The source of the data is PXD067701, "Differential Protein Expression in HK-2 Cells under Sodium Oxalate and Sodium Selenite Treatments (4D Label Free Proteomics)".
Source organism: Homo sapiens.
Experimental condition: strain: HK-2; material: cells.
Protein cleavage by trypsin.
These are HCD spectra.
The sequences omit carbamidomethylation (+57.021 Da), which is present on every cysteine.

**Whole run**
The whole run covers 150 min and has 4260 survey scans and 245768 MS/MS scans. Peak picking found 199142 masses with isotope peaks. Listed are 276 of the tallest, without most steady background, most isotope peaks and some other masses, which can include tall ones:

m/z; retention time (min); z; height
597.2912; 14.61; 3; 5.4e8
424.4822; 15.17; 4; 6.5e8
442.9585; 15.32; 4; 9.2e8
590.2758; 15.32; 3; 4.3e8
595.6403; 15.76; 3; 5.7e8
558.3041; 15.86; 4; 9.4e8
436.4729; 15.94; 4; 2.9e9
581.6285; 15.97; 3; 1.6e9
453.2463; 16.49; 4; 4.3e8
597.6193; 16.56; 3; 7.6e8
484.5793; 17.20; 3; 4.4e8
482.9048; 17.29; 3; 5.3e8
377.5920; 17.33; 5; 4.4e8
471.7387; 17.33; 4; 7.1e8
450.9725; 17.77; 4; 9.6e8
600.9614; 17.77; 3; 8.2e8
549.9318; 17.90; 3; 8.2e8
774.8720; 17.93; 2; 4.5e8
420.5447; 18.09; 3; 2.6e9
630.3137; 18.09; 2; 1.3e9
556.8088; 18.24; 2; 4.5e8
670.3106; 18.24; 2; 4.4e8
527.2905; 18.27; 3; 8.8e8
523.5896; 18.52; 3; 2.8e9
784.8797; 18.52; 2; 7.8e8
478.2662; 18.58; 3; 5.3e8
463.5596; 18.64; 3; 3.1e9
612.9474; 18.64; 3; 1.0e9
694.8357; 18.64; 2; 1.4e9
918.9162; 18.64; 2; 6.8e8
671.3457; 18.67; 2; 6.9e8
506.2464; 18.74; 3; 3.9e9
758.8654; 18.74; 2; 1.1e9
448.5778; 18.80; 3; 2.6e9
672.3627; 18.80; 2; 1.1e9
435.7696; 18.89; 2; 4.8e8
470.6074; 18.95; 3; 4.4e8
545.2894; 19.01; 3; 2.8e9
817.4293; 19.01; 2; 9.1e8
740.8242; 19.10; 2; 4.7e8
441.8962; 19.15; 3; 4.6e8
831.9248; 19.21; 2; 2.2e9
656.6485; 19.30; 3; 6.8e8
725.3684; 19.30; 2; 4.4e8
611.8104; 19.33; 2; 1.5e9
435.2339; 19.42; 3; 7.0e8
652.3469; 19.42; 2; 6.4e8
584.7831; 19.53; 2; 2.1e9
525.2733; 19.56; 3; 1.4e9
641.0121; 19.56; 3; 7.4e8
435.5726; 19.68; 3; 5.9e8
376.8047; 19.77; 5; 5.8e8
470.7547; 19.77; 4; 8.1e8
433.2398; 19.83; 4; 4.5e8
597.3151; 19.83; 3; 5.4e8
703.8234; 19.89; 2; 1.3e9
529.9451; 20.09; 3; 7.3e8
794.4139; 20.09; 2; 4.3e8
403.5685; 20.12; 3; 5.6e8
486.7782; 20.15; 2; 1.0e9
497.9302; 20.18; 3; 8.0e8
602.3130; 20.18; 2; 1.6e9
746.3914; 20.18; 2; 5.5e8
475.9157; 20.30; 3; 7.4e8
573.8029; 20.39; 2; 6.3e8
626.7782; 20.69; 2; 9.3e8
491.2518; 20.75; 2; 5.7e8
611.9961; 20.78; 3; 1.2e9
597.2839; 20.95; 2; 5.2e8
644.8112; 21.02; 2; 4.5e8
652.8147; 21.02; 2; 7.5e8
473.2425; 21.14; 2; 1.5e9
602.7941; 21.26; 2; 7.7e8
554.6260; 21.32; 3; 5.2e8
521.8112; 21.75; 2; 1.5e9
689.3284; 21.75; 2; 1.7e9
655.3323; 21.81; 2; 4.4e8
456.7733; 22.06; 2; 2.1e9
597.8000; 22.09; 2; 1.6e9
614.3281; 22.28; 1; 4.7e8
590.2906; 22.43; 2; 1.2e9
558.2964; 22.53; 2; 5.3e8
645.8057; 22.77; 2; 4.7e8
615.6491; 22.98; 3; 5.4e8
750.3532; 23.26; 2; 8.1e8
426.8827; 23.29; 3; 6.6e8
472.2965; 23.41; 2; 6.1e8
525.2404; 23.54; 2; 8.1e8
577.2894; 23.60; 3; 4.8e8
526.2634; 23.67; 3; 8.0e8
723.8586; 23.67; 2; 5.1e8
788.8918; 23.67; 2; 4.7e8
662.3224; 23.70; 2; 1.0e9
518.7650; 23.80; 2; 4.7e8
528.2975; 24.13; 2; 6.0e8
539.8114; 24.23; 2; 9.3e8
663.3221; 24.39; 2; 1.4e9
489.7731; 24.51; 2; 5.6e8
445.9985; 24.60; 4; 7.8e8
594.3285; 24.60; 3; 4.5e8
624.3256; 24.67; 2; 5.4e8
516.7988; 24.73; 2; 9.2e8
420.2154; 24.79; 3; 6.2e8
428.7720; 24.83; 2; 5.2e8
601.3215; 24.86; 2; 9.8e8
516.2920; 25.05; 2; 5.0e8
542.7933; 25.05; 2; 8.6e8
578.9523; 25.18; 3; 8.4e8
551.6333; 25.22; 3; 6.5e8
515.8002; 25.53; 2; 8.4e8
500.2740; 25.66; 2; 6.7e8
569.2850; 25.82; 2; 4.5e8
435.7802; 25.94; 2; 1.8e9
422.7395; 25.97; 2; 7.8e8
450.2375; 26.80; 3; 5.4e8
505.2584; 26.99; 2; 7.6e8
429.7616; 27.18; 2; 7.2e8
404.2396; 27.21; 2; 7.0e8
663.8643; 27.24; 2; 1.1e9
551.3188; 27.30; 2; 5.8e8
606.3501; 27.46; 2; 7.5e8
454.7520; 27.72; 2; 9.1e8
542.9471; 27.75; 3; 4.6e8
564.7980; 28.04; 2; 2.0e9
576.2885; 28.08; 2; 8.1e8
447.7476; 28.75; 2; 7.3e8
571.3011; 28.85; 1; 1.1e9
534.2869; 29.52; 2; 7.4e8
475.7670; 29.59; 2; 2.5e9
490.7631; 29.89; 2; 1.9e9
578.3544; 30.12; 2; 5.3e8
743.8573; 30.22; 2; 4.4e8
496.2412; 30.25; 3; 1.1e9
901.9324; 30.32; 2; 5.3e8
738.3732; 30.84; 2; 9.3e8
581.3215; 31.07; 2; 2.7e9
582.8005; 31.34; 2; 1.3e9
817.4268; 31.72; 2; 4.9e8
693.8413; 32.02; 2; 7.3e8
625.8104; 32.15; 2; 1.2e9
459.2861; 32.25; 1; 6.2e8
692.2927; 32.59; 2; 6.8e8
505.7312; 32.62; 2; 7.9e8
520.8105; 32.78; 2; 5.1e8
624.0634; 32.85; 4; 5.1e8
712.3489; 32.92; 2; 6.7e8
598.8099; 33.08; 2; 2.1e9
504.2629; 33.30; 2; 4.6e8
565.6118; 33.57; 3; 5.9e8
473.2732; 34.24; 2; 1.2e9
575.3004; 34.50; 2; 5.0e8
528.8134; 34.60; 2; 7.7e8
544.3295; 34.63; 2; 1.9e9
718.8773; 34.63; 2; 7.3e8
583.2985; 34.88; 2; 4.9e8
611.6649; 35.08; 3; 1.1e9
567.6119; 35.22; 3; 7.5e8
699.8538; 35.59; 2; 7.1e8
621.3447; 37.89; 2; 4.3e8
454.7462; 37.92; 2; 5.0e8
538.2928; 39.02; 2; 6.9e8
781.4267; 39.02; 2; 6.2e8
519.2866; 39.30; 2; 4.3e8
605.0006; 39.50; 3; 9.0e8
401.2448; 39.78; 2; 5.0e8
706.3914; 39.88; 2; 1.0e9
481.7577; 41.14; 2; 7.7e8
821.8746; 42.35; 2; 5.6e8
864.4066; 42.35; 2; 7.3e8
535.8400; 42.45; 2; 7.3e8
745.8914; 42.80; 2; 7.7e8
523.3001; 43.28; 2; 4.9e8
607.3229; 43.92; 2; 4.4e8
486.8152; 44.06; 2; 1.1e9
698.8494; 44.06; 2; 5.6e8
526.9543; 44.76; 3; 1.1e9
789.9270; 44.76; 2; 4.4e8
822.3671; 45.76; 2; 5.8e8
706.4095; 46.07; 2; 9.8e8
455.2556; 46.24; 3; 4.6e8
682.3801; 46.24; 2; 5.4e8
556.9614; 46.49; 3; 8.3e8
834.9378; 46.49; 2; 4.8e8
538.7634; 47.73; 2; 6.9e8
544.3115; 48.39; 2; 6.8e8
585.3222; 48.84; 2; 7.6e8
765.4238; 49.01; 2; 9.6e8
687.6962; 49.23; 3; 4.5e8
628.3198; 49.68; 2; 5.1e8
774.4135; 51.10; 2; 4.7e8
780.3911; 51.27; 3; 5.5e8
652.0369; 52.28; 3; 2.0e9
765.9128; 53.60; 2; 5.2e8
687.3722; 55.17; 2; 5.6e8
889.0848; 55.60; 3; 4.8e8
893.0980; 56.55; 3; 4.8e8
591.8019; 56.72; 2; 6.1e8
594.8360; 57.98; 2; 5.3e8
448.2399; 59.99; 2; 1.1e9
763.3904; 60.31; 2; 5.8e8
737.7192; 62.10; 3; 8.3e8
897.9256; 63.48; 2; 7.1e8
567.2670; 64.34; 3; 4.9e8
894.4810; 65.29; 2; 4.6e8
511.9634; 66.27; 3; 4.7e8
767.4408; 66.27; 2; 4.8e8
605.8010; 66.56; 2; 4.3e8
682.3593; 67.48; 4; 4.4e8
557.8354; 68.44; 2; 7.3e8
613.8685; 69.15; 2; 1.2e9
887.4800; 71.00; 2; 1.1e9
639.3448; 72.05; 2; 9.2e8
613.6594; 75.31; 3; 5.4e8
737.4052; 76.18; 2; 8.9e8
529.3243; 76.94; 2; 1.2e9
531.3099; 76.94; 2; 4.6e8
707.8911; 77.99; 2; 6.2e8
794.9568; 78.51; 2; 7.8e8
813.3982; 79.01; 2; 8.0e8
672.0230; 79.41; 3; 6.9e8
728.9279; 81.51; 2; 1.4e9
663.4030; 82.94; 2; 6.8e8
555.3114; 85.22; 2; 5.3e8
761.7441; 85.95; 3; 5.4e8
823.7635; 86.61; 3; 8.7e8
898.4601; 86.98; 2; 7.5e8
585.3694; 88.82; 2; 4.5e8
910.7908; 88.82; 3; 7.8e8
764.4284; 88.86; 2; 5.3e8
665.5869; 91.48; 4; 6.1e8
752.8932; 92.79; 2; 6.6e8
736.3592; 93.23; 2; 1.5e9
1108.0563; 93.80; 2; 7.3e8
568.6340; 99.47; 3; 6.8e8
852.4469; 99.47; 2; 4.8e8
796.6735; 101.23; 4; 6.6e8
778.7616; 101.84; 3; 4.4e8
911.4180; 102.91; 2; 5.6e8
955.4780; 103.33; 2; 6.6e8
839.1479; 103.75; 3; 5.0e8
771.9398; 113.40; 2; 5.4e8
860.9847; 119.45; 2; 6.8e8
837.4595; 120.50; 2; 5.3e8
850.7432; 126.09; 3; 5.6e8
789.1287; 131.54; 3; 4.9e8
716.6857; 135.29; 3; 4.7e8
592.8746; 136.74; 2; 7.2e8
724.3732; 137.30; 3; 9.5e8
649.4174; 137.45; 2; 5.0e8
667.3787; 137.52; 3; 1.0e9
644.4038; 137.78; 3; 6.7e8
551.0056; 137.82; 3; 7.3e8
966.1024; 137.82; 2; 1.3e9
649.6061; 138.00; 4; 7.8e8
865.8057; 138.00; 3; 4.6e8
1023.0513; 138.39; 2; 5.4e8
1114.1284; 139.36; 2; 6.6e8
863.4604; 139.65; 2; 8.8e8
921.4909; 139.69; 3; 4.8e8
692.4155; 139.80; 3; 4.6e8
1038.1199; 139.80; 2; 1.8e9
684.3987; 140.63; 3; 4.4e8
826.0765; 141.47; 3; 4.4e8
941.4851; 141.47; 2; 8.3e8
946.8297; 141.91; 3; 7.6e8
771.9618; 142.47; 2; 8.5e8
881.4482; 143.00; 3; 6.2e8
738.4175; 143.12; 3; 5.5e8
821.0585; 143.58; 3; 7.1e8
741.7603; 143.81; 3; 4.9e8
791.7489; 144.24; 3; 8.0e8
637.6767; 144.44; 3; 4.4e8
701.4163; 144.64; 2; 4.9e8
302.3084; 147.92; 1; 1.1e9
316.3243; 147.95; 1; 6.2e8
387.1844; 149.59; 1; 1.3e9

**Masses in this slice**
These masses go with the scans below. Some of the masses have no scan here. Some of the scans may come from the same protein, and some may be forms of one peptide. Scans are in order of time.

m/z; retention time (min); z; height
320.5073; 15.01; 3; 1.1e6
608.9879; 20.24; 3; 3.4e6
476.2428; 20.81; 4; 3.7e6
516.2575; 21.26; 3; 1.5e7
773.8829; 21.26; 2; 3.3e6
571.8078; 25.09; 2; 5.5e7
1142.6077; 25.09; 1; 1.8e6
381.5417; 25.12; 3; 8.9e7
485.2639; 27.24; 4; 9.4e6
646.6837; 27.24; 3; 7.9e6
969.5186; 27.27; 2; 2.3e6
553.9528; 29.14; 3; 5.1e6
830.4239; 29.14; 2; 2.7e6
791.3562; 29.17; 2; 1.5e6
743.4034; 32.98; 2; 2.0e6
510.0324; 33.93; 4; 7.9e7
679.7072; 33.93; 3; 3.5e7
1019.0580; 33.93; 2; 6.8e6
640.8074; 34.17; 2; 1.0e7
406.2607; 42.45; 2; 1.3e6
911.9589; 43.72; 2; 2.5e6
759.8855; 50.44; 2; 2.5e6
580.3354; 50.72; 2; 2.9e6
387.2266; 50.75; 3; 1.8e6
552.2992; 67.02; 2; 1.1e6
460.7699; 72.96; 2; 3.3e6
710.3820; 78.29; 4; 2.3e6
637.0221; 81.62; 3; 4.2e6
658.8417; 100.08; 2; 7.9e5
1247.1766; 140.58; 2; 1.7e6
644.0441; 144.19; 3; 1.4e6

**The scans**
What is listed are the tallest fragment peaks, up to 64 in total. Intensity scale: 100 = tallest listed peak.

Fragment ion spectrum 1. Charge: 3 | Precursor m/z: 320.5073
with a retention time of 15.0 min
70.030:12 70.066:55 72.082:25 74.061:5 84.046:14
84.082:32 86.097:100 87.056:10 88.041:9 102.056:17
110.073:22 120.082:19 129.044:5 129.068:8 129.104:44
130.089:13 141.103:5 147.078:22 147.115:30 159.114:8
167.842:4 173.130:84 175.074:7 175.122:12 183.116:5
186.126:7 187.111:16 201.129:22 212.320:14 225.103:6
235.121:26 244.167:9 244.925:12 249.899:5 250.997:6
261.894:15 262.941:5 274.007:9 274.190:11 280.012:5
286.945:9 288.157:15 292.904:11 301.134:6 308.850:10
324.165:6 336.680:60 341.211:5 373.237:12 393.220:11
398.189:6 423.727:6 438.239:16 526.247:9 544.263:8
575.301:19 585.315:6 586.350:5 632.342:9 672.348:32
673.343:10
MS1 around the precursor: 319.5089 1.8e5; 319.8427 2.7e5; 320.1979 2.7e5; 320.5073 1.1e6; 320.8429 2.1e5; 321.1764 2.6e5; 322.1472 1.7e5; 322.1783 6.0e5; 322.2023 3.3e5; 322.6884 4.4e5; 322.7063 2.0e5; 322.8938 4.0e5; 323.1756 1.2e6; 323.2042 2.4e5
Annotation: imm. P = 70.066 | y1++ = 74.061 | imm. Q-NH3 = 84.046 | imm. K-NH3 = 84.082 | imm. L/I = 86.097 | imm. H = 110.073 | y1-H2O+ = 129.104 | y1-NH3+ = 130.089 | a2+ = 147.078 | y1+ = 147.115 | b2+ = 175.074 | b3+ = 288.157 | y5++ = 336.680 | y6++ = 393.220 | int. PHY = 398.189 | y3+ = 438.239 | int. PHYQ = 526.247 | y4+ = 575.301 | y5+ = 672.348
Peptide: SSLPHYQK, 98%

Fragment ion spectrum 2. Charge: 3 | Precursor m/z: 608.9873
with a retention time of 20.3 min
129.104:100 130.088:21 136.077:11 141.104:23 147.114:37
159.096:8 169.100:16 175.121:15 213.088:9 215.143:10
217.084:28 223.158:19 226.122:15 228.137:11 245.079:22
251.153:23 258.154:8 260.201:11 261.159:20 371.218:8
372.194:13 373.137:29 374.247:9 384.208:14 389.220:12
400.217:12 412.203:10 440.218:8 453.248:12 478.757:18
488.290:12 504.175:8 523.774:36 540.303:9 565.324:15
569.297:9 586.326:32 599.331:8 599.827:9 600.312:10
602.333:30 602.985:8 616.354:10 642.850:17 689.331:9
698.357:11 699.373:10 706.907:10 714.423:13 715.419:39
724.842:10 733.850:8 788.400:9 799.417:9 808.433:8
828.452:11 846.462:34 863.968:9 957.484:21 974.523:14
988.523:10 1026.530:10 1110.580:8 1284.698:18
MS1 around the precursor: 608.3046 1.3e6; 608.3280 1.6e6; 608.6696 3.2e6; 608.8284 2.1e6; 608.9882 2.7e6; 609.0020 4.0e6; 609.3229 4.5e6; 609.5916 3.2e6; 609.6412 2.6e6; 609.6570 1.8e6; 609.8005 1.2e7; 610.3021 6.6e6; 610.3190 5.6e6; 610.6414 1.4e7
Annotation: y1-H2O+ = 129.104 | y1-NH3+ = 130.088 | imm. Y = 136.077 | y1+ = 147.114 | a2+ = 223.158 | b2+ = 251.153 | y2+ = 260.201 | b7++ = 400.217 | b5+ = 565.324 | p-H2O+++ = 602.985 | b13-H2O++ = 689.331 | b14-H2O++ = 724.842 | b14++ = 733.850 | b7+ = 799.417 | y10+ = 1026.530
Peptide: HLSNLPHSGYSDSAVLK, 80%

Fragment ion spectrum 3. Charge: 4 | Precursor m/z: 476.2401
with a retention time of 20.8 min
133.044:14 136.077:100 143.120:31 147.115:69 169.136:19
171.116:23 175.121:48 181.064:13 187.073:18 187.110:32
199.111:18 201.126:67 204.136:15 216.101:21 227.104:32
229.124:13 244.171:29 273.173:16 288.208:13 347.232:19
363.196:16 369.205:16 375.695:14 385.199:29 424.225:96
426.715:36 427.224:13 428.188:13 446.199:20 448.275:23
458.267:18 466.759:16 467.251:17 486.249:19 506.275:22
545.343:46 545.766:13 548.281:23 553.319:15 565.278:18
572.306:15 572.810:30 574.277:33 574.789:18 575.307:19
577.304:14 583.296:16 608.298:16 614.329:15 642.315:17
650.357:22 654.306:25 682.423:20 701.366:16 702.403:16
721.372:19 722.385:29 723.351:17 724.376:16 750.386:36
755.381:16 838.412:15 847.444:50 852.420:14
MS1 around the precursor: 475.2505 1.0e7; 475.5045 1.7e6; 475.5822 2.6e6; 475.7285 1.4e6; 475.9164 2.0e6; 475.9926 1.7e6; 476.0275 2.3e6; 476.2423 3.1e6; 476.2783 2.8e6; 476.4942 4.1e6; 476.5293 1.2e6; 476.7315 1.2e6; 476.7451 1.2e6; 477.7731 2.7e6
Annotation: y1+ = 175.121 | b2+ = 216.101 | y3+ = 369.205 | y6++ = 375.695 | y7++ = 424.225 | int. TEPV = 427.224 | b4-H2O+ = 428.188 | b4+ = 446.199 | y14+++ = 486.249 | y10++ = 545.766 | y11-H2O++ = 565.278 | y11++ = 574.277 | b6+ = 642.315 | y6+ = 750.386 | b7+ = 755.381 | y7+ = 847.444 | b9-NH3+ = 852.420
Peptide: QSTEPVLGGGEPPFHGHR, 90%

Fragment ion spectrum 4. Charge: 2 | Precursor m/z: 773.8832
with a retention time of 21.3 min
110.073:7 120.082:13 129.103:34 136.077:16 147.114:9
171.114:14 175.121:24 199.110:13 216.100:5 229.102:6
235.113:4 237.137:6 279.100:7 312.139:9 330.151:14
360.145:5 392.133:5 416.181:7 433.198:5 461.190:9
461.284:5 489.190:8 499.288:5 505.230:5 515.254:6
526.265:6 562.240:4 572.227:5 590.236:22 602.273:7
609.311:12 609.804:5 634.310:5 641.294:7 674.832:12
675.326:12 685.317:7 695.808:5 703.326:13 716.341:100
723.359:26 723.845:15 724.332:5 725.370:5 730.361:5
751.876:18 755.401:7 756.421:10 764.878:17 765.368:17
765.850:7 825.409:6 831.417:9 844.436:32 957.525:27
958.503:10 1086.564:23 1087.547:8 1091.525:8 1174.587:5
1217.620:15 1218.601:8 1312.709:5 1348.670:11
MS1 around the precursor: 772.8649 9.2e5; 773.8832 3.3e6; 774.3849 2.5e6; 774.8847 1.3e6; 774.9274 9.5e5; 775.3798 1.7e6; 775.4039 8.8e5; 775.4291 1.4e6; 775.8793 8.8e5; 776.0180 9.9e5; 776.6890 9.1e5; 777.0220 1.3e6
Annotation: a2+ = 171.114 | y1+ = 175.121 | b2+ = 199.110 | int. AGS = 216.100 | int. PM = 229.102 | b3-H2O+ = 312.139 | b3+ = 330.151 | int. PMM = 360.145 | int. MME = 392.133 | a4+ = 433.198 | b4+ = 461.190 | int. PMME = 489.190 | a5+ = 562.240 | b5-H2O+ = 572.227 | b5+ = 590.236 | int. PMMEL = 602.273 | y11++ = 609.311 | y12++ = 674.832 | a6+ = 675.326 | b6-H2O+ = 685.317 | b6+ = 703.326 | y7+ = 716.341 | y13++ = 723.359 | p-H2O++ = 764.878 | p-NH3++ = 765.368 | b7+ = 831.417 | y8+ = 844.436 | y9+ = 957.525 | y10+ = 1086.564 | y11+ = 1217.620 | y12+ = 1348.670
Peptide: TPMMELKPNAGSDR, 99%

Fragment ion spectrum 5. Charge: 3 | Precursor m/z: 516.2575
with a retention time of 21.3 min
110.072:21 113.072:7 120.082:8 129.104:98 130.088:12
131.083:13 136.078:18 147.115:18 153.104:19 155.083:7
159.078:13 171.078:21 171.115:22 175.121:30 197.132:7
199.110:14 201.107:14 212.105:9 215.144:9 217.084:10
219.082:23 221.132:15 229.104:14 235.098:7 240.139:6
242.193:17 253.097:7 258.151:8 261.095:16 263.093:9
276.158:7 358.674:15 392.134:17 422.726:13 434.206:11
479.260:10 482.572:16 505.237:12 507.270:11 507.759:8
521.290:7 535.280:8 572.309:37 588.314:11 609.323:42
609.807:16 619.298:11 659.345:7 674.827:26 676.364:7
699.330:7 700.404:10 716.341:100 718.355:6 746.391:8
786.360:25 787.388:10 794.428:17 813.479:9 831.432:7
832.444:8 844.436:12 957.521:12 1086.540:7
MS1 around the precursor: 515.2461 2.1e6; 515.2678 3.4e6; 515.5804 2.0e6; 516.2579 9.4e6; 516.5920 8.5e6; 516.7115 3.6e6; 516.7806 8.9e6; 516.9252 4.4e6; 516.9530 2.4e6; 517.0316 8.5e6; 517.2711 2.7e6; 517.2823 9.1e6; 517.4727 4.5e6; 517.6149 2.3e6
The same neutral mass as scan 4, at another charge and at about the same time. Recurring here: scan 4's b2+, y1+, y7+, y8+, y9+ and y12++.
Annotation: a2+ = 171.115 | y1+ = 175.121 | b2+ = 199.110 | y7++ = 358.674 | int. MME = 392.134 | y8++ = 422.726 | y4+ = 434.206 | y9++ = 479.260 | y13+++ = 482.572 | y5+ = 505.237 | y10-NH3++ = 535.280 | y12++ = 674.827 | y7+ = 716.341 | y8+ = 844.436 | y9+ = 957.521
Peptide: TPMMELKPNAGSDR, 99%

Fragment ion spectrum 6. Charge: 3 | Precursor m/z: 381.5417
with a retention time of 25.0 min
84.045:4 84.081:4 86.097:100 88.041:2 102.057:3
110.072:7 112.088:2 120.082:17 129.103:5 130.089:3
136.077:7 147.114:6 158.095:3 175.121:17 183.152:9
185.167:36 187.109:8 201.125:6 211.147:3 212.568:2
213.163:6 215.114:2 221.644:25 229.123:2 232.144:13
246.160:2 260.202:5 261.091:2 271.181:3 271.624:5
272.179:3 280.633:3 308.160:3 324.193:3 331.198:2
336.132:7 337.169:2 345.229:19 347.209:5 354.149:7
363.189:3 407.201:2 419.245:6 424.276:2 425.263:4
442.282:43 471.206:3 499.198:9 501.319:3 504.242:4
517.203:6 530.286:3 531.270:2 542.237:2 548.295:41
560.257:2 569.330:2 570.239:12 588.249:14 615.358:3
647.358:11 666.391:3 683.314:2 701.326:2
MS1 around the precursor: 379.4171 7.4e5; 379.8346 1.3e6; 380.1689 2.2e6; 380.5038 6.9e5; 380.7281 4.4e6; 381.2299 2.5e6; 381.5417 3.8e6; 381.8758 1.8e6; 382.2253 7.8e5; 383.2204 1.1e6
Annotation: imm. E-H2O = 84.045 | imm. L/I = 86.097 | a1+ = 102.057 | imm. H = 110.072 | imm. R-NH3 = 112.088 | imm. Y = 136.077 | y1-NH3+ = 158.095 | y1+ = 175.121 | int. LP-CO = 183.152 | int. LP = 211.147 | y2-NH3+ = 215.114 | y4++ = 221.644 | y2+ = 232.144 | b3-H2O+ = 336.132 | y3+ = 345.229 | b3+ = 354.149 | y4-NH3+ = 425.263 | y4+ = 442.282 | b4-H2O+ = 499.198 | b4+ = 517.203 | b5-H2O+ = 570.239 | b5+ = 588.249 | b6-H2O+ = 683.314 | b6+ = 701.326
Peptide: ESHYALPLGR, 99%

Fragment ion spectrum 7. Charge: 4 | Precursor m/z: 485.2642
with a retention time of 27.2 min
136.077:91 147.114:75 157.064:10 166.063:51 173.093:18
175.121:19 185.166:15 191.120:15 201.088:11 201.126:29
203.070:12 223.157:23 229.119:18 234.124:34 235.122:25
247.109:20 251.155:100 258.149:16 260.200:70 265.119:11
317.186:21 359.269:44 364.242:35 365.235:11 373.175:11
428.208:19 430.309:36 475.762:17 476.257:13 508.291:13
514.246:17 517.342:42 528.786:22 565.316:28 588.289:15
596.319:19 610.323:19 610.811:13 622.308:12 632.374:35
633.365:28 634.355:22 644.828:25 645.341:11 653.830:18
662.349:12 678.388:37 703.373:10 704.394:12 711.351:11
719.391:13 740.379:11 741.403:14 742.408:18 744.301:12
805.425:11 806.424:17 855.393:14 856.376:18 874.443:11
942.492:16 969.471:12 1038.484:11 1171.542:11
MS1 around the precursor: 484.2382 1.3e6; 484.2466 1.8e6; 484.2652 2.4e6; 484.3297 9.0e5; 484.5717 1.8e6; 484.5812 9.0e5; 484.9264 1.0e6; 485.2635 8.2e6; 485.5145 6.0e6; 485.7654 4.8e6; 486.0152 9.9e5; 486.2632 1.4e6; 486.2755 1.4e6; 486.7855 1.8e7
Annotation: imm. Y = 136.077 | y1+ = 147.114 | int. LS = 201.126 | int. SD = 203.070 | a2+ = 223.157 | int. PH = 235.122 | b2+ = 251.155 | int. SAV = 258.149 | y2+ = 260.200 | y3+ = 359.269 | b3+ = 364.242 | int. DSAV = 373.175 | y4+ = 430.309 | y5+ = 517.342 | b10++ = 528.786 | b5+ = 565.316 | b11++ = 610.323 | y12-NH3++ = 622.308 | y6+ = 632.374 | b12-H2O++ = 644.828 | b12++ = 653.830 | b6+ = 678.388 | b13++ = 711.351 | y7+ = 719.391
Peptide: IHLSNLPHSGYSDSAVLK, 99%

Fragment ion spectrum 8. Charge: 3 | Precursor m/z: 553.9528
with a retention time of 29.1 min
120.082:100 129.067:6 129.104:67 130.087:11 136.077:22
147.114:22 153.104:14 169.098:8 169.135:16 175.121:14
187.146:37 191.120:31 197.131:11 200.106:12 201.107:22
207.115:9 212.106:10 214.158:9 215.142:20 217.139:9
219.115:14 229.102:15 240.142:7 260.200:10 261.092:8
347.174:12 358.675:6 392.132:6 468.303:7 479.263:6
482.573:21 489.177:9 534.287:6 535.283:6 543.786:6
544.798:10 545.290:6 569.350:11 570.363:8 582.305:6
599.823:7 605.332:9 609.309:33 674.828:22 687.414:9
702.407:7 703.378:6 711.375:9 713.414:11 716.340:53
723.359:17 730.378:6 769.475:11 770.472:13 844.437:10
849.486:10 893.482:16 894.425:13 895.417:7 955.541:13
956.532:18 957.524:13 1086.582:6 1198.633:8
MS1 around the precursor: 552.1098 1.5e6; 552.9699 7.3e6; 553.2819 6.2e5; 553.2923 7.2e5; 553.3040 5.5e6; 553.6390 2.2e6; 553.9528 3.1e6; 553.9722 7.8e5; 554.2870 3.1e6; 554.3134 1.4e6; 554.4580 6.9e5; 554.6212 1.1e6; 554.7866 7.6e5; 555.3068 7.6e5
Against scan 4, the neutral mass is about 113.08 Da heavier. Shared peaks include scan 4's y1+, y7+, y8+, y9+, y11++, y12++ and y13++.
Annotation: y1+ = 175.121 | a2+ = 187.146 | b2-H2O+ = 197.131 | b2+ = 215.142 | y7++ = 358.675 | y9++ = 479.263 | y13+++ = 482.573 | y10++ = 543.786 | y11++ = 609.309 | y12++ = 674.828 | y7+ = 716.340 | y13++ = 723.359 | y8+ = 844.437 | y9+ = 957.524
Peptide: ITPMMELKPNAGSDR, 99%

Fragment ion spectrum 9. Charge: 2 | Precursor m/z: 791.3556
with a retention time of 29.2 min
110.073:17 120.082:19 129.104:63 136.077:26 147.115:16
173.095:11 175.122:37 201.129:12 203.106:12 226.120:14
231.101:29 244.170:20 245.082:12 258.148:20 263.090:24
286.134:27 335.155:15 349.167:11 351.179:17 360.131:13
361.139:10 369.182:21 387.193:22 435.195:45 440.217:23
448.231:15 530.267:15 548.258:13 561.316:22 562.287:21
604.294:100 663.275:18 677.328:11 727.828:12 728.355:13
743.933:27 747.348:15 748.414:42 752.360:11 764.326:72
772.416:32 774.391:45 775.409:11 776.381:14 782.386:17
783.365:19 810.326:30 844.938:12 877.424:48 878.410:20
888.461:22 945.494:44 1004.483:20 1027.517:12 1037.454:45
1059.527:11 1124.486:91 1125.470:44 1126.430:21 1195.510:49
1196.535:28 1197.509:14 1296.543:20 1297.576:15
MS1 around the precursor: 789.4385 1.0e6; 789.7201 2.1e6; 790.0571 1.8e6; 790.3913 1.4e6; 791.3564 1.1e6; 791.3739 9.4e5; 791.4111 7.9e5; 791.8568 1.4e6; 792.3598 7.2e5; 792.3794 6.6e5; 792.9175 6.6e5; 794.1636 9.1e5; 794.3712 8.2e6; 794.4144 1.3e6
Annotation: y1+ = 175.122 | a3+ = 258.148 | y2+ = 335.155 | b4-H2O+ = 369.182 | b4+ = 387.193 | b5-H2O+ = 440.217 | y5+ = 604.294 | y6+ = 764.326 | y7+ = 877.424 | y8+ = 1037.454 | y9+ = 1124.486 | y10+ = 1195.510 | y11+ = 1296.543
Peptide: DGLTASCLCPATCR, 99%

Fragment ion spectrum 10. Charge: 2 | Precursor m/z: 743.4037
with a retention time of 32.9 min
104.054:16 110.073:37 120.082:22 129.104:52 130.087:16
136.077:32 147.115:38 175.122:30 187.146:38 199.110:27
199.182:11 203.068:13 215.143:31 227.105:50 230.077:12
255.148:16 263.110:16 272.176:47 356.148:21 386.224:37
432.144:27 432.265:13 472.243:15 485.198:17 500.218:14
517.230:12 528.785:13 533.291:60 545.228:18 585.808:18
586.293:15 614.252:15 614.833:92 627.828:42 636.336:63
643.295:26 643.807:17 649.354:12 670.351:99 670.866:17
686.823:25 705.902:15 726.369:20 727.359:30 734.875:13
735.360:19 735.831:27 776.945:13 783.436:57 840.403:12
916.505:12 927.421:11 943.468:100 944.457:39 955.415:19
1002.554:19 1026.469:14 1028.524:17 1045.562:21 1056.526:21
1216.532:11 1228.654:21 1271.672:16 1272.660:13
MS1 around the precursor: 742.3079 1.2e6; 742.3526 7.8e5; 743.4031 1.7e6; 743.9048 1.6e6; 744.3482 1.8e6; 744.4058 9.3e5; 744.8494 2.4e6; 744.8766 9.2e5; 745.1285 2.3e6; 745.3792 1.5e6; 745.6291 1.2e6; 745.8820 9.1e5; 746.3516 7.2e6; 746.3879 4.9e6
Annotation: y1-H2O+ = 129.104 | y1-NH3+ = 130.087 | y1+ = 147.115 | a2+ = 187.146 | b2+ = 215.143 | int. PEE = 356.148 | y3+ = 432.265 | int. PEEE = 485.198 | y10-NH3++ = 627.828 | y10++ = 636.336 | b11++ = 670.351 | p-NH3++ = 734.875 | y7+ = 916.505 | y8-NH3+ = 1028.524 | y8+ = 1045.562 | y10+ = 1271.672
Peptide: LTPEEEEILNK[Carbamyl]K, 40%

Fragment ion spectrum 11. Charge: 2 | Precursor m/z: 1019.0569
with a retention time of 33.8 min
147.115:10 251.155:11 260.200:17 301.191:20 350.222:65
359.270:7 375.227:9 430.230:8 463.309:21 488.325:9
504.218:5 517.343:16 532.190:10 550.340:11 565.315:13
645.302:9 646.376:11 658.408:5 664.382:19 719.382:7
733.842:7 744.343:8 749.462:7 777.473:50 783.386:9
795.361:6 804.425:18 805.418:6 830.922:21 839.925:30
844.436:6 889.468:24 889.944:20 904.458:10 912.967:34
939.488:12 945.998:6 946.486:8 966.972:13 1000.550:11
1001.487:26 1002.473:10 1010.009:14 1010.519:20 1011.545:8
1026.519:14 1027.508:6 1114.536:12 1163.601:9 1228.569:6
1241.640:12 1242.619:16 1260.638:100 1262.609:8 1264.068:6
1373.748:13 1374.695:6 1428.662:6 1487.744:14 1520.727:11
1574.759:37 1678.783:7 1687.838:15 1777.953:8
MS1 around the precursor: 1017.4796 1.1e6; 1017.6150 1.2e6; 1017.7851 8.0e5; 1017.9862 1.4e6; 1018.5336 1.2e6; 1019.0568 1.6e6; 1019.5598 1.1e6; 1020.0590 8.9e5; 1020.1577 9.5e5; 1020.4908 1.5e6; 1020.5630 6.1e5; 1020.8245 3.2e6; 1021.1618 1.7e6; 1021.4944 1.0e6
Relative to scan 7, the neutral mass is about 99.07 Da heavier. The peaks in common include scan 7's y1+, y2+, y3+ and y5+. Moved by the same mass: that scan's b2+ to 350.222 (b3+ here), b3+ to 463.309 (b4+ here), b5+ to 664.382 (b6+ here), b6+ to 777.473 (b7+ here).
Annotation: y1+ = 147.115 | int. IH = 251.155 | y2+ = 260.200 | b3+ = 350.222 | y3+ = 359.270 | b4+ = 463.309 | y5+ = 517.343 | b5+ = 550.340 | b6-H2O+ = 646.376 | b6+ = 664.382 | b7+ = 777.473 | b16-H2O++ = 830.922 | b16++ = 839.925 | y16++ = 844.436 | b17++ = 889.468 | y17-NH3++ = 904.458 | y17++ = 912.967 | y9+ = 939.488 | b18++ = 945.998 | p-NH3++ = 1010.519 | y10+ = 1026.519 | y11+ = 1163.601 | y12-H2O+ = 1242.619 | y12+ = 1260.638 | y14+ = 1487.744
Peptide: VIHLSNLPHSGYSDSAVLK, 99%

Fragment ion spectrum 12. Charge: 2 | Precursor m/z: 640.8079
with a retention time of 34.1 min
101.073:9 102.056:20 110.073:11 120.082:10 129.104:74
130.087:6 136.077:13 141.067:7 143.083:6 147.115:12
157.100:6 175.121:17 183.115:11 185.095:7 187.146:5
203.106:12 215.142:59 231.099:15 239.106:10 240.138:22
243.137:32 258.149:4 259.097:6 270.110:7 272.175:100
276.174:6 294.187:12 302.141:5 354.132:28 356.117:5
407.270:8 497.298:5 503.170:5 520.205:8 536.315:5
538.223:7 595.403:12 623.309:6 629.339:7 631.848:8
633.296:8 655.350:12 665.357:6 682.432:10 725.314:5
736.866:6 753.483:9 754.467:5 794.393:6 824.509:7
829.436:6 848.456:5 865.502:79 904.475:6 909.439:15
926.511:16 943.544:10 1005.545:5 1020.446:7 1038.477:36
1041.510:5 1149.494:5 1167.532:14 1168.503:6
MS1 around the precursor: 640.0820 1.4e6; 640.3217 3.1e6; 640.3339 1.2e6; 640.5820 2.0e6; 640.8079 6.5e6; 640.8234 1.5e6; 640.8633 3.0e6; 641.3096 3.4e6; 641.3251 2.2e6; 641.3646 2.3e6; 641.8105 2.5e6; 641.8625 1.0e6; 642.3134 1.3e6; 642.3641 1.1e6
Annotation: imm. E = 102.056 | imm. F = 120.082 | y1-H2O+ = 129.104 | y1-NH3+ = 130.087 | y1+ = 147.115 | a2+ = 215.142 | b2+ = 243.137 | y2-H2O+ = 276.174 | y2+ = 294.187 | y3+ = 407.270 | int. EEDE = 503.170 | y4+ = 536.315 | y5+ = 665.357 | y7+ = 909.439 | y8+ = 1038.477
Peptide: LEEDEEELFK, 99%

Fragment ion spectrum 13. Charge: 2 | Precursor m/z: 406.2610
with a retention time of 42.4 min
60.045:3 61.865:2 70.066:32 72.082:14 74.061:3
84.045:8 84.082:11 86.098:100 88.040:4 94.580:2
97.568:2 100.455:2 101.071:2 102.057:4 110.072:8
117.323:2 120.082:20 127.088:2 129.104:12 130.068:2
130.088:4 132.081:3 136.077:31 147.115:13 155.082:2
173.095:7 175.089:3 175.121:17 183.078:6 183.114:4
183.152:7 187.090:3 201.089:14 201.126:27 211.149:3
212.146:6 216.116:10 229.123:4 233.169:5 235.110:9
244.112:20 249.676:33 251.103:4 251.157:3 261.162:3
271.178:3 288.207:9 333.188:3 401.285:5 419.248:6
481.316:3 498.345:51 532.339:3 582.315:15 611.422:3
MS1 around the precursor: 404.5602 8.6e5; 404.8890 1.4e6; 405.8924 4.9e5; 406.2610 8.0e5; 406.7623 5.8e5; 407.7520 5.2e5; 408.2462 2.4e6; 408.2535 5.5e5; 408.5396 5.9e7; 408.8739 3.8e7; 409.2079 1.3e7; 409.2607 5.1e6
Annotation: imm. P = 70.066 | imm. E-H2O = 84.045 | imm. L/I = 86.098 | a1+ = 102.057 | a2+ = 173.095 | y1+ = 175.121 | b2-H2O+ = 183.078 | b2+ = 201.089 | y4++ = 249.676 | y2-NH3+ = 271.178 | y2+ = 288.207 | y3+ = 401.285 | y4-NH3+ = 481.316 | y4+ = 498.345 | y5+ = 611.422
Peptide: EAIPILR, 98%

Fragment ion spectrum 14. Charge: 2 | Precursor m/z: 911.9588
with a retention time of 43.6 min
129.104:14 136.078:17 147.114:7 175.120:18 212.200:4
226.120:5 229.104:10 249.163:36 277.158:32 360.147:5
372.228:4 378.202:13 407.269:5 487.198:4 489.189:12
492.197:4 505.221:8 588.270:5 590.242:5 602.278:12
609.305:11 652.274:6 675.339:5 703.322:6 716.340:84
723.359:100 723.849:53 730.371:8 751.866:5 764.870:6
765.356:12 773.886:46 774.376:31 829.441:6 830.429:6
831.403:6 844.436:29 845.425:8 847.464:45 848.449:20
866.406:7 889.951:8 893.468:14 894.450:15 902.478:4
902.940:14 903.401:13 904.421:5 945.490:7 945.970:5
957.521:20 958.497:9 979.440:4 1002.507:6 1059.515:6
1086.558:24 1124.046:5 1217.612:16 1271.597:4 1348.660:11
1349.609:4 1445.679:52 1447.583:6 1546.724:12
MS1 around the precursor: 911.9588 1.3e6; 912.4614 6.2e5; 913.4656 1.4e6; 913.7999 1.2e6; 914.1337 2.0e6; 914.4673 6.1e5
Compared with scan 8, this peptide measures about 163.07 Da heavier. The peaks in common include that scan's y1+, y7+, y8+, y9+, y11++ and y13++. Shifted by that mass: scan 8's b2+ to 378.202 (b3+ here).
Annotation: imm. Y = 136.078 | y1+ = 175.120 | int. PM = 229.104 | a2+ = 249.163 | b2+ = 277.158 | y3-NH3+ = 360.147 | b3+ = 378.202 | int. PMME = 489.189 | int. MMEL = 505.221 | int. PMMEL = 602.278 | y11++ = 609.305 | y7+ = 716.340 | y13++ = 723.359 | b13++ = 723.849 | int. PMMELK = 730.371 | y14-H2O++ = 764.870 | y14-NH3++ = 765.356 | y14++ = 773.886 | y15++ = 830.429 | y8+ = 844.436 | p-H2O++ = 902.940 | y9+ = 957.521 | y10+ = 1086.558 | y11+ = 1217.612 | y12+ = 1348.660 | y13+ = 1445.679 | y14+ = 1546.724
Peptide: YITPMMELKPNAGSDR, 99%

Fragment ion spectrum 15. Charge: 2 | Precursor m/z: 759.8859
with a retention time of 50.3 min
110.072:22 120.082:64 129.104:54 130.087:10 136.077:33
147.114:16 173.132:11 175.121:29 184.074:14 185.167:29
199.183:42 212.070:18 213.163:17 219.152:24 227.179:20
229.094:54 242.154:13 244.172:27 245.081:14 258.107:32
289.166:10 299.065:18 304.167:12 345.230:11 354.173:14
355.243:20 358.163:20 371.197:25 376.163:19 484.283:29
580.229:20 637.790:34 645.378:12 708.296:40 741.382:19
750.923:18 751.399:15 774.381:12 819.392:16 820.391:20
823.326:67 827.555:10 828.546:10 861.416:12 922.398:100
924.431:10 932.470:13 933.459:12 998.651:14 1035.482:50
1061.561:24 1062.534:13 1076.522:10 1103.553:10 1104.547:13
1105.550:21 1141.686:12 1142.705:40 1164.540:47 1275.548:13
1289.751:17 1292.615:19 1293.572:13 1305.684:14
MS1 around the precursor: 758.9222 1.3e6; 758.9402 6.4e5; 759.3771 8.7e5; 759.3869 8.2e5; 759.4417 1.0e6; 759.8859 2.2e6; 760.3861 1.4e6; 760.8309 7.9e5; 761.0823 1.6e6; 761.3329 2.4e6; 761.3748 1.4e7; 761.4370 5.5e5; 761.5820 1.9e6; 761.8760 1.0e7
Annotation: y1+ = 175.121 | a2+ = 199.183 | b2+ = 227.179 | y2+ = 289.166 | b3+ = 355.243 | int. LQE = 371.197 | b4+ = 484.283 | y4+ = 580.229 | y10-H2O++ = 637.790 | y5+ = 708.296 | y6+ = 823.326 | y7+ = 922.398 | y8+ = 1035.482 | y9+ = 1164.540 | y10-NH3+ = 1275.548
Peptide: LLQEIVDQCMNR, 99%

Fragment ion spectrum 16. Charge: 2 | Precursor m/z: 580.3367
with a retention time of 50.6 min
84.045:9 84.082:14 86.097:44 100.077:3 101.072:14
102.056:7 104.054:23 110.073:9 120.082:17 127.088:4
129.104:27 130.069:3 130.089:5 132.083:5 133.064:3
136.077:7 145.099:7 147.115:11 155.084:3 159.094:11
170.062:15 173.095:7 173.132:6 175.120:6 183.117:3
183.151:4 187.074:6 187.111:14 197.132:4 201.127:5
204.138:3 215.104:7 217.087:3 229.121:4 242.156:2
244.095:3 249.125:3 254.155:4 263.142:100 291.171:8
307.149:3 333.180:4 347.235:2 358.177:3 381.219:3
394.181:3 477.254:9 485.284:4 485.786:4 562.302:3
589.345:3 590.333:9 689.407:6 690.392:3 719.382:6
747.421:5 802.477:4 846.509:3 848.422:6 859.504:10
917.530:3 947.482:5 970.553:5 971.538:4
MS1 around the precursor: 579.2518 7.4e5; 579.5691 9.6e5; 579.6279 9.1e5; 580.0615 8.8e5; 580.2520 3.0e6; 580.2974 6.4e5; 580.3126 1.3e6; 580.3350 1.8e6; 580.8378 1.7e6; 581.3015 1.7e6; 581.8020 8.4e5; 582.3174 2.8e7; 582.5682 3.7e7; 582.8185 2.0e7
Annotation: imm. Q-NH3 = 84.045 | imm. K-NH3 = 84.082 | imm. L/I = 86.097 | imm. Q = 101.072 | y1-H2O+ = 129.104 | y1-NH3+ = 130.089 | a2+ = 145.099 | y1+ = 147.115 | b2-H2O+ = 155.084 | imm. W = 159.094 | b2+ = 173.095 | y2-NH3+ = 187.111 | y2+ = 204.138 | y3+ = 291.171 | b4+ = 358.177 | y4+ = 477.254 | y9-H2O++ = 485.284 | y9-NH3++ = 485.786 | y5+ = 590.333 | y6+ = 689.407 | y7+ = 802.477 | y8+ = 859.504 | y9-NH3+ = 970.553
Peptide: ATQGLVLWSGK, 99%

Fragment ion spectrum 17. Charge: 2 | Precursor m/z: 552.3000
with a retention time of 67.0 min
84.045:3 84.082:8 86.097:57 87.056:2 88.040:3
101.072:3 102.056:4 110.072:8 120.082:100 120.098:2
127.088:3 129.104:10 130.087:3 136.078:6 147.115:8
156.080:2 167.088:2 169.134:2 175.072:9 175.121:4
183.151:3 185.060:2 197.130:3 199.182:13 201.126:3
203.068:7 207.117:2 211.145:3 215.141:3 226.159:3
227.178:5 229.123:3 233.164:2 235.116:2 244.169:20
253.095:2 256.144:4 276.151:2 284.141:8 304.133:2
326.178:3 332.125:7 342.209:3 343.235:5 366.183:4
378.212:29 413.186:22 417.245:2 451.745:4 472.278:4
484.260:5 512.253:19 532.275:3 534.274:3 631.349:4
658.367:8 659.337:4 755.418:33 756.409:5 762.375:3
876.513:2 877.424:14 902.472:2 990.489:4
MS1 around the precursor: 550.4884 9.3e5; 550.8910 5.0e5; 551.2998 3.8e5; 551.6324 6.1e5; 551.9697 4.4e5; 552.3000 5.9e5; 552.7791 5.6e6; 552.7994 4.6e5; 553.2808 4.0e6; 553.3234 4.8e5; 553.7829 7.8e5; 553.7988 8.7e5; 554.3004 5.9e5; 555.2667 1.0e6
Annotation: imm. E-H2O = 84.045 | imm. L/I = 86.097 | imm. D = 88.040 | imm. E = 102.056 | y1+ = 175.121 | a2+ = 199.182 | b2+ = 227.178 | b3+ = 342.209 | y3+ = 417.245 | y4+ = 532.275 | y5+ = 631.349 | y6+ = 762.375 | y7+ = 877.424 | y8+ = 990.489
Peptide: LLDMVDLER, 90%

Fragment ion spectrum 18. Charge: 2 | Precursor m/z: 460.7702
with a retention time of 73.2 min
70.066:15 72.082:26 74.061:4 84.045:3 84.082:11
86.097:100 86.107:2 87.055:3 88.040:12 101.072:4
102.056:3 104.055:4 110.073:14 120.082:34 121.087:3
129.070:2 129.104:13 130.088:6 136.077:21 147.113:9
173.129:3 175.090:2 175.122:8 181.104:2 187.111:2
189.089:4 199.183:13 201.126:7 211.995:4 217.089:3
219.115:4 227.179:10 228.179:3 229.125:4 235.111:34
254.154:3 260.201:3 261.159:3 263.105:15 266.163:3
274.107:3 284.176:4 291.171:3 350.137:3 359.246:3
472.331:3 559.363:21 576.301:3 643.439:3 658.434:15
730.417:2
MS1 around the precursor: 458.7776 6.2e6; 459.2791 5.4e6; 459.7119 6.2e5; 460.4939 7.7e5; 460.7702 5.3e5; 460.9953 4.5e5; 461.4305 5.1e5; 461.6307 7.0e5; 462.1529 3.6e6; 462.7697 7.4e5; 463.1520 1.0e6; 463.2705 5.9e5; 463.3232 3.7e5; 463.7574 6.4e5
Annotation: imm. V = 72.082 | imm. L/I = 86.097 | a1+ = 88.040 | imm. F = 120.082 | imm. F M+1 = 121.087 | int. SL-CO = 173.129 | y1+ = 175.122 | int. VS = 187.111 | int. SL = 201.126 | a2+ = 235.111 | b2+ = 263.105 | y3+ = 359.246 | y4+ = 472.331 | y5+ = 559.363 | y6+ = 658.434
Peptide: DFVSLALR, 98%

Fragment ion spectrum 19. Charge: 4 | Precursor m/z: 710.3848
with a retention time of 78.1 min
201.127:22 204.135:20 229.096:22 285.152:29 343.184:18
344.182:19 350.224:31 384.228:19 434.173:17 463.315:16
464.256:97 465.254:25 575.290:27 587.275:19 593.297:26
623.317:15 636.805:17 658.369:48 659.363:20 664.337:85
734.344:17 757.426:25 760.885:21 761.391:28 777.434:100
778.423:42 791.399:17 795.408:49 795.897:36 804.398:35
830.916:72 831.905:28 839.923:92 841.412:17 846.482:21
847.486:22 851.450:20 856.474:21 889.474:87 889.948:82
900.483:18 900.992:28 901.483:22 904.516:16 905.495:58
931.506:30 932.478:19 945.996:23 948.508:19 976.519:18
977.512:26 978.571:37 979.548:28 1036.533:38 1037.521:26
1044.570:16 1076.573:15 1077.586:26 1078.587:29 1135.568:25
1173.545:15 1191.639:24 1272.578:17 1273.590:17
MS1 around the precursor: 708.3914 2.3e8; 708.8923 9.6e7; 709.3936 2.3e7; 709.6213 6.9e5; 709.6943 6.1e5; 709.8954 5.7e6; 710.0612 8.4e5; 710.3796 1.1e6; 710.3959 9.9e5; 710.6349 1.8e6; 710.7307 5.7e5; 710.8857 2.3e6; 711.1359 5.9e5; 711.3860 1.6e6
Annotation: y2+ = 204.135 | b3+ = 350.224 | b4+ = 463.315 | y4+ = 464.256 | y5-H2O+ = 575.290 | y5+ = 593.297 | y6+ = 664.337 | b14++ = 760.885 | b14++ M+1 = 761.391 | y7+ = 777.434 | b15-H2O++ = 795.408 | b15-NH3++ = 795.897 | b15++ = 804.398 | b16-H2O++ = 830.916 | b16++ = 839.923 | y8-NH3+ = 931.506 | b18++ = 945.996 | y8+ = 948.508 | y9-NH3+ = 1044.570
Peptide: VIHLSNLPHSGYSDSAVLK[Carbamyl]LAEPYGK, 40%

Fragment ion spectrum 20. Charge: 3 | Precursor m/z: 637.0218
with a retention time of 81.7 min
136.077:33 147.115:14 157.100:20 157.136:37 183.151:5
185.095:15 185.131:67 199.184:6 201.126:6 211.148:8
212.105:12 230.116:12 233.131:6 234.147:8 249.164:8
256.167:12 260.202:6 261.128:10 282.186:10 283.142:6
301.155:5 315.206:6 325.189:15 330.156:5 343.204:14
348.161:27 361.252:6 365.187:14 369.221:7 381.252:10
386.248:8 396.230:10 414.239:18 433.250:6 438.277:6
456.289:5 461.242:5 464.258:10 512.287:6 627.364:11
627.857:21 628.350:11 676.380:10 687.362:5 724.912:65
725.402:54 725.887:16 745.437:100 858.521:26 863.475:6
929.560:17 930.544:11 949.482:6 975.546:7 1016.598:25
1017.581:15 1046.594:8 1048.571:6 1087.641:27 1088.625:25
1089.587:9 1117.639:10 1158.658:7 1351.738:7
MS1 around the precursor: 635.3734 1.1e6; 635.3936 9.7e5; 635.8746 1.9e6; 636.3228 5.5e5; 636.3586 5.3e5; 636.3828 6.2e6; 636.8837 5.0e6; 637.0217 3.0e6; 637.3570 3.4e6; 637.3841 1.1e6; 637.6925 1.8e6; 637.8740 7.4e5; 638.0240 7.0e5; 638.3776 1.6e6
Annotation: imm. Y = 136.077 | y1+ = 147.115 | a2+ = 157.100 | b2+ = 185.095 | int. AAL = 256.167 | y2+ = 260.202 | b3+ = 348.161 | y3+ = 361.252 | a4+ = 433.250 | b4+ = 461.242 | y11++ = 627.857 | y12++ = 676.380 | y13++ = 724.912 | y8+ = 975.546 | y9+ = 1046.594 | y10+ = 1117.639 | y12+ = 1351.738
Peptide: SPYIPPHAALCLEVTLK, 99%

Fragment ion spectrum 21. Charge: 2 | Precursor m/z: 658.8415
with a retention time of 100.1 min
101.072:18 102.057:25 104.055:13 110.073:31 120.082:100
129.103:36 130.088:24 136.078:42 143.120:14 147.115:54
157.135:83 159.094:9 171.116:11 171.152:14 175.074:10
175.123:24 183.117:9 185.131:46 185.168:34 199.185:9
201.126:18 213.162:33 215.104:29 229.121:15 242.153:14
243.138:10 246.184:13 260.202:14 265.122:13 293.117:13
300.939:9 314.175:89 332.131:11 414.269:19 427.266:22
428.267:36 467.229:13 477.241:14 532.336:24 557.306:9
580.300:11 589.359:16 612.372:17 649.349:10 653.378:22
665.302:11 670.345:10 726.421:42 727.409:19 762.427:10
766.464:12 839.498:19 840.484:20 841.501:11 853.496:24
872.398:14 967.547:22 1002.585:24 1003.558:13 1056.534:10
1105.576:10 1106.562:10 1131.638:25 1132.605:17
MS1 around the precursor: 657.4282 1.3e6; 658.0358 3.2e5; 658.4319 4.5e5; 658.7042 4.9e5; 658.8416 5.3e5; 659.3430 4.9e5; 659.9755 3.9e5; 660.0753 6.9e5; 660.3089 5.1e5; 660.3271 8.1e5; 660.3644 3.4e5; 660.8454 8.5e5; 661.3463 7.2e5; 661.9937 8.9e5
Annotation: imm. M = 104.055 | imm. F = 120.082 | y1-H2O+ = 129.103 | y1-NH3+ = 130.088 | imm. Y = 136.078 | y1+ = 147.115 | a2+ = 175.074 | y2+ = 246.184 | b3-H2O+ = 332.131 | y5+ = 653.378 | y6+ = 766.464 | y7+ = 853.496 | y8+ = 967.547
Peptide: DSFNSLYMLVK, 99%

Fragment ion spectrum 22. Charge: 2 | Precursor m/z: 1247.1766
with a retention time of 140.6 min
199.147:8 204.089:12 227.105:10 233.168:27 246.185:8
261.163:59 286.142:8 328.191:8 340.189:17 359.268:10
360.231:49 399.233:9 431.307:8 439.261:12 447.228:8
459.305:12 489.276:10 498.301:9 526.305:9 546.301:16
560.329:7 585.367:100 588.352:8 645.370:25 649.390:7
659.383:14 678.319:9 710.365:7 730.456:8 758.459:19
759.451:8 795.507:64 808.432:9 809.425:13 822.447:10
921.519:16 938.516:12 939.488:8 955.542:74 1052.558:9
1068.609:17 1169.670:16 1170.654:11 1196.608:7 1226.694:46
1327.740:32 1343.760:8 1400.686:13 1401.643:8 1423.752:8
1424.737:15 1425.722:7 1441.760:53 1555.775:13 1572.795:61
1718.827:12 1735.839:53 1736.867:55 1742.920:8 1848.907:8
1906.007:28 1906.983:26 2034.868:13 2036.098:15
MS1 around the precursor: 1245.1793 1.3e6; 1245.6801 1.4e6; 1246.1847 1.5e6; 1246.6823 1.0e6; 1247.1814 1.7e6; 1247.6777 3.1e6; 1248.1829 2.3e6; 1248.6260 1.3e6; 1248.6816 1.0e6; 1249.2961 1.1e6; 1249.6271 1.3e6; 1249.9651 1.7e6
Annotation: int. VV = 199.147 | int. PE = 227.105 | a2+ = 233.168 | y2+ = 246.185 | b2+ = 261.163 | int. VEG = 286.142 | int. VVE = 328.191 | int. LPE = 340.189 | y3+ = 359.268 | b3+ = 360.231 | a4+ = 431.307 | int. PELV = 439.261 | b4+ = 459.305 | y5+ = 585.367 | b5+ = 588.352 | b6+ = 645.370 | a7+ = 730.456 | b7+ = 758.459 | y7+ = 795.507 | b8+ = 921.519 | y8-NH3+ = 938.516 | y8+ = 955.542 | b9+ = 1052.558 | y9+ = 1068.609 | y10+ = 1169.670 | y11+ = 1226.694 | y12+ = 1327.740 | y13-H2O+ = 1423.752 | y13-NH3+ = 1424.737 | b13+ = 1425.722 | y17+ = 1906.007
Peptide: FIVVEGLYMNTGTICPLPELVK, 99%

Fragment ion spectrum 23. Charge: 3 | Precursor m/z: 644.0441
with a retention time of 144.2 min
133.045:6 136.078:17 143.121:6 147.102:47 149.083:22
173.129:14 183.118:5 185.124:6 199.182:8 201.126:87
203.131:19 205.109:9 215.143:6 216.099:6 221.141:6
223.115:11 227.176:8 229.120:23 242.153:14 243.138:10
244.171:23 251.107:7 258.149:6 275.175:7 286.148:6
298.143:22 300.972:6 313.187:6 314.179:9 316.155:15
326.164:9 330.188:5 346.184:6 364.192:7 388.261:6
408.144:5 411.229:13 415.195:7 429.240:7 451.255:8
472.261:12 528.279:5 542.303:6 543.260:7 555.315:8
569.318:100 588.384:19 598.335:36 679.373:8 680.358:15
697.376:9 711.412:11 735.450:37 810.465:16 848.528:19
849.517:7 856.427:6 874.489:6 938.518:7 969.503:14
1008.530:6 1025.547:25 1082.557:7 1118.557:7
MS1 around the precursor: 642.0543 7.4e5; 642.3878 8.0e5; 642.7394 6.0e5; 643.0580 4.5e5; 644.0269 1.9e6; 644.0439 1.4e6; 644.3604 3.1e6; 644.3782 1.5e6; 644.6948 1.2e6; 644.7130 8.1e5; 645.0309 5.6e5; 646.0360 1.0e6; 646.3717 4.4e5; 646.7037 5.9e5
Annotation: a2+ = 215.143 | b2+ = 243.138 | y2-NH3+ = 258.149 | y2+ = 275.175 | b3+ = 314.179 | y3+ = 388.261 | b5+ = 555.315 | y5+ = 588.384 | y6+ = 735.450 | y7+ = 848.528 | b9+ = 969.503
Peptide: LEAIQLDGEILFSLLQK, 90%

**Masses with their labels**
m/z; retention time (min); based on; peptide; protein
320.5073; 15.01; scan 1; SSLPHYQK; MATR3
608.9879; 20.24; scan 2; HLSNLPHSGYSDSAVLK (uncertain); MATR3, if the peptide is right
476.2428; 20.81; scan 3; QSTEPVLGGGEPPFHGHR; HDHD5
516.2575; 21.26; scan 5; TPMMELKPNAGSDR; RANBP1
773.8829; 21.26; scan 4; TPMMELKPNAGSDR; RANBP1
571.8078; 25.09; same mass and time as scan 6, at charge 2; ESHYALPLGR; RPS8
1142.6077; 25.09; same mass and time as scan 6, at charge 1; ESHYALPLGR; RPS8
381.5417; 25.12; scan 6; ESHYALPLGR; RPS8
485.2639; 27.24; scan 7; IHLSNLPHSGYSDSAVLK; MATR3
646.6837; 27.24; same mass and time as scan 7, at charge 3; IHLSNLPHSGYSDSAVLK; MATR3
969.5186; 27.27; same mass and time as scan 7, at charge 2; IHLSNLPHSGYSDSAVLK; MATR3
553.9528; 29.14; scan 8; ITPMMELKPNAGSDR; RANBP1
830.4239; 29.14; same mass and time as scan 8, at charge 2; ITPMMELKPNAGSDR; RANBP1
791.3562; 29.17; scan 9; DGLTASCLCPATCR; AGRN
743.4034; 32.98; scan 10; LTPEEEEILNK[Carbamyl]K (only a guess); RPS8, if the peptide is right
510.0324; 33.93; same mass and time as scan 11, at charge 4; VIHLSNLPHSGYSDSAVLK; MATR3
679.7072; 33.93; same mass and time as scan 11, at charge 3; VIHLSNLPHSGYSDSAVLK; MATR3
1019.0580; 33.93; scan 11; VIHLSNLPHSGYSDSAVLK; MATR3
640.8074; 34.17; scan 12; LEEDEEELFK; RANBP1
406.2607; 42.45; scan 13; EAIPILR; FKBP8
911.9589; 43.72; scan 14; YITPMMELKPNAGSDR; RANBP1
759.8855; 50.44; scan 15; LLQEIVDQCMNR; SPTLC1
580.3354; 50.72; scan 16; ATQGLVLWSGK; AGRN
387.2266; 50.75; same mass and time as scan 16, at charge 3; ATQGLVLWSGK; AGRN
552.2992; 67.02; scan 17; LLDMVDLER; HDHD5
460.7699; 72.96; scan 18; DFVSLALR; AGRN
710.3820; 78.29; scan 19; VIHLSNLPHSGYSDSAVLK[Carbamyl]LAEPYGK (only a guess); MATR3, if the peptide is right
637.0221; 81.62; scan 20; SPYIPPHAALCLEVTLK; FKBP8
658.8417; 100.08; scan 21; DSFNSLYMLVK; EXOC1
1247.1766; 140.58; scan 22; FIVVEGLYMNTGTICPLPELVK; SPTLC1
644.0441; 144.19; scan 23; LEAIQLDGEILFSLLQK; TBC1D10A

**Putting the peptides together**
- Scans 1, 7 and 11: 3 peptides of Matrin-3 (MATR3, P43243). These scans cover residues 497-515 and 822-829 of its 847 residues. Scans 2 and 19 may belong here too.
- Scans 3 and 17: 2 peptides of Haloacid dehalogenase-like hydrolase domain-containing 5 (HDHD5, Q9BXW7). These scans cover residues 166-174 and 372-389 of its 423 residues.
- Scans 4, 5, 8, 12 and 14: 4 peptides of Ran-specific GTPase-activating protein (RANBP1, P43487). These scans cover residues 41-50 and 103-118 of its 201 residues.
- Scans 9, 16 and 18: 3 peptides of Agrin (AGRN, O00468). These scans cover residues 264-277, 1689-1696 and 1924-1934 of its 2068 residues.
- Scans 13 and 20: 2 peptides of Peptidyl-prolyl cis-trans isomerase FKBP8 (FKBP8, Q14318). These scans cover residues 185-201 and 324-330 of its 412 residues.
- Scans 15 and 22: 2 peptides of Serine palmitoyltransferase 1 (SPTLC1, O15269). These scans cover residues 241-262 and 411-422 of its 473 residues.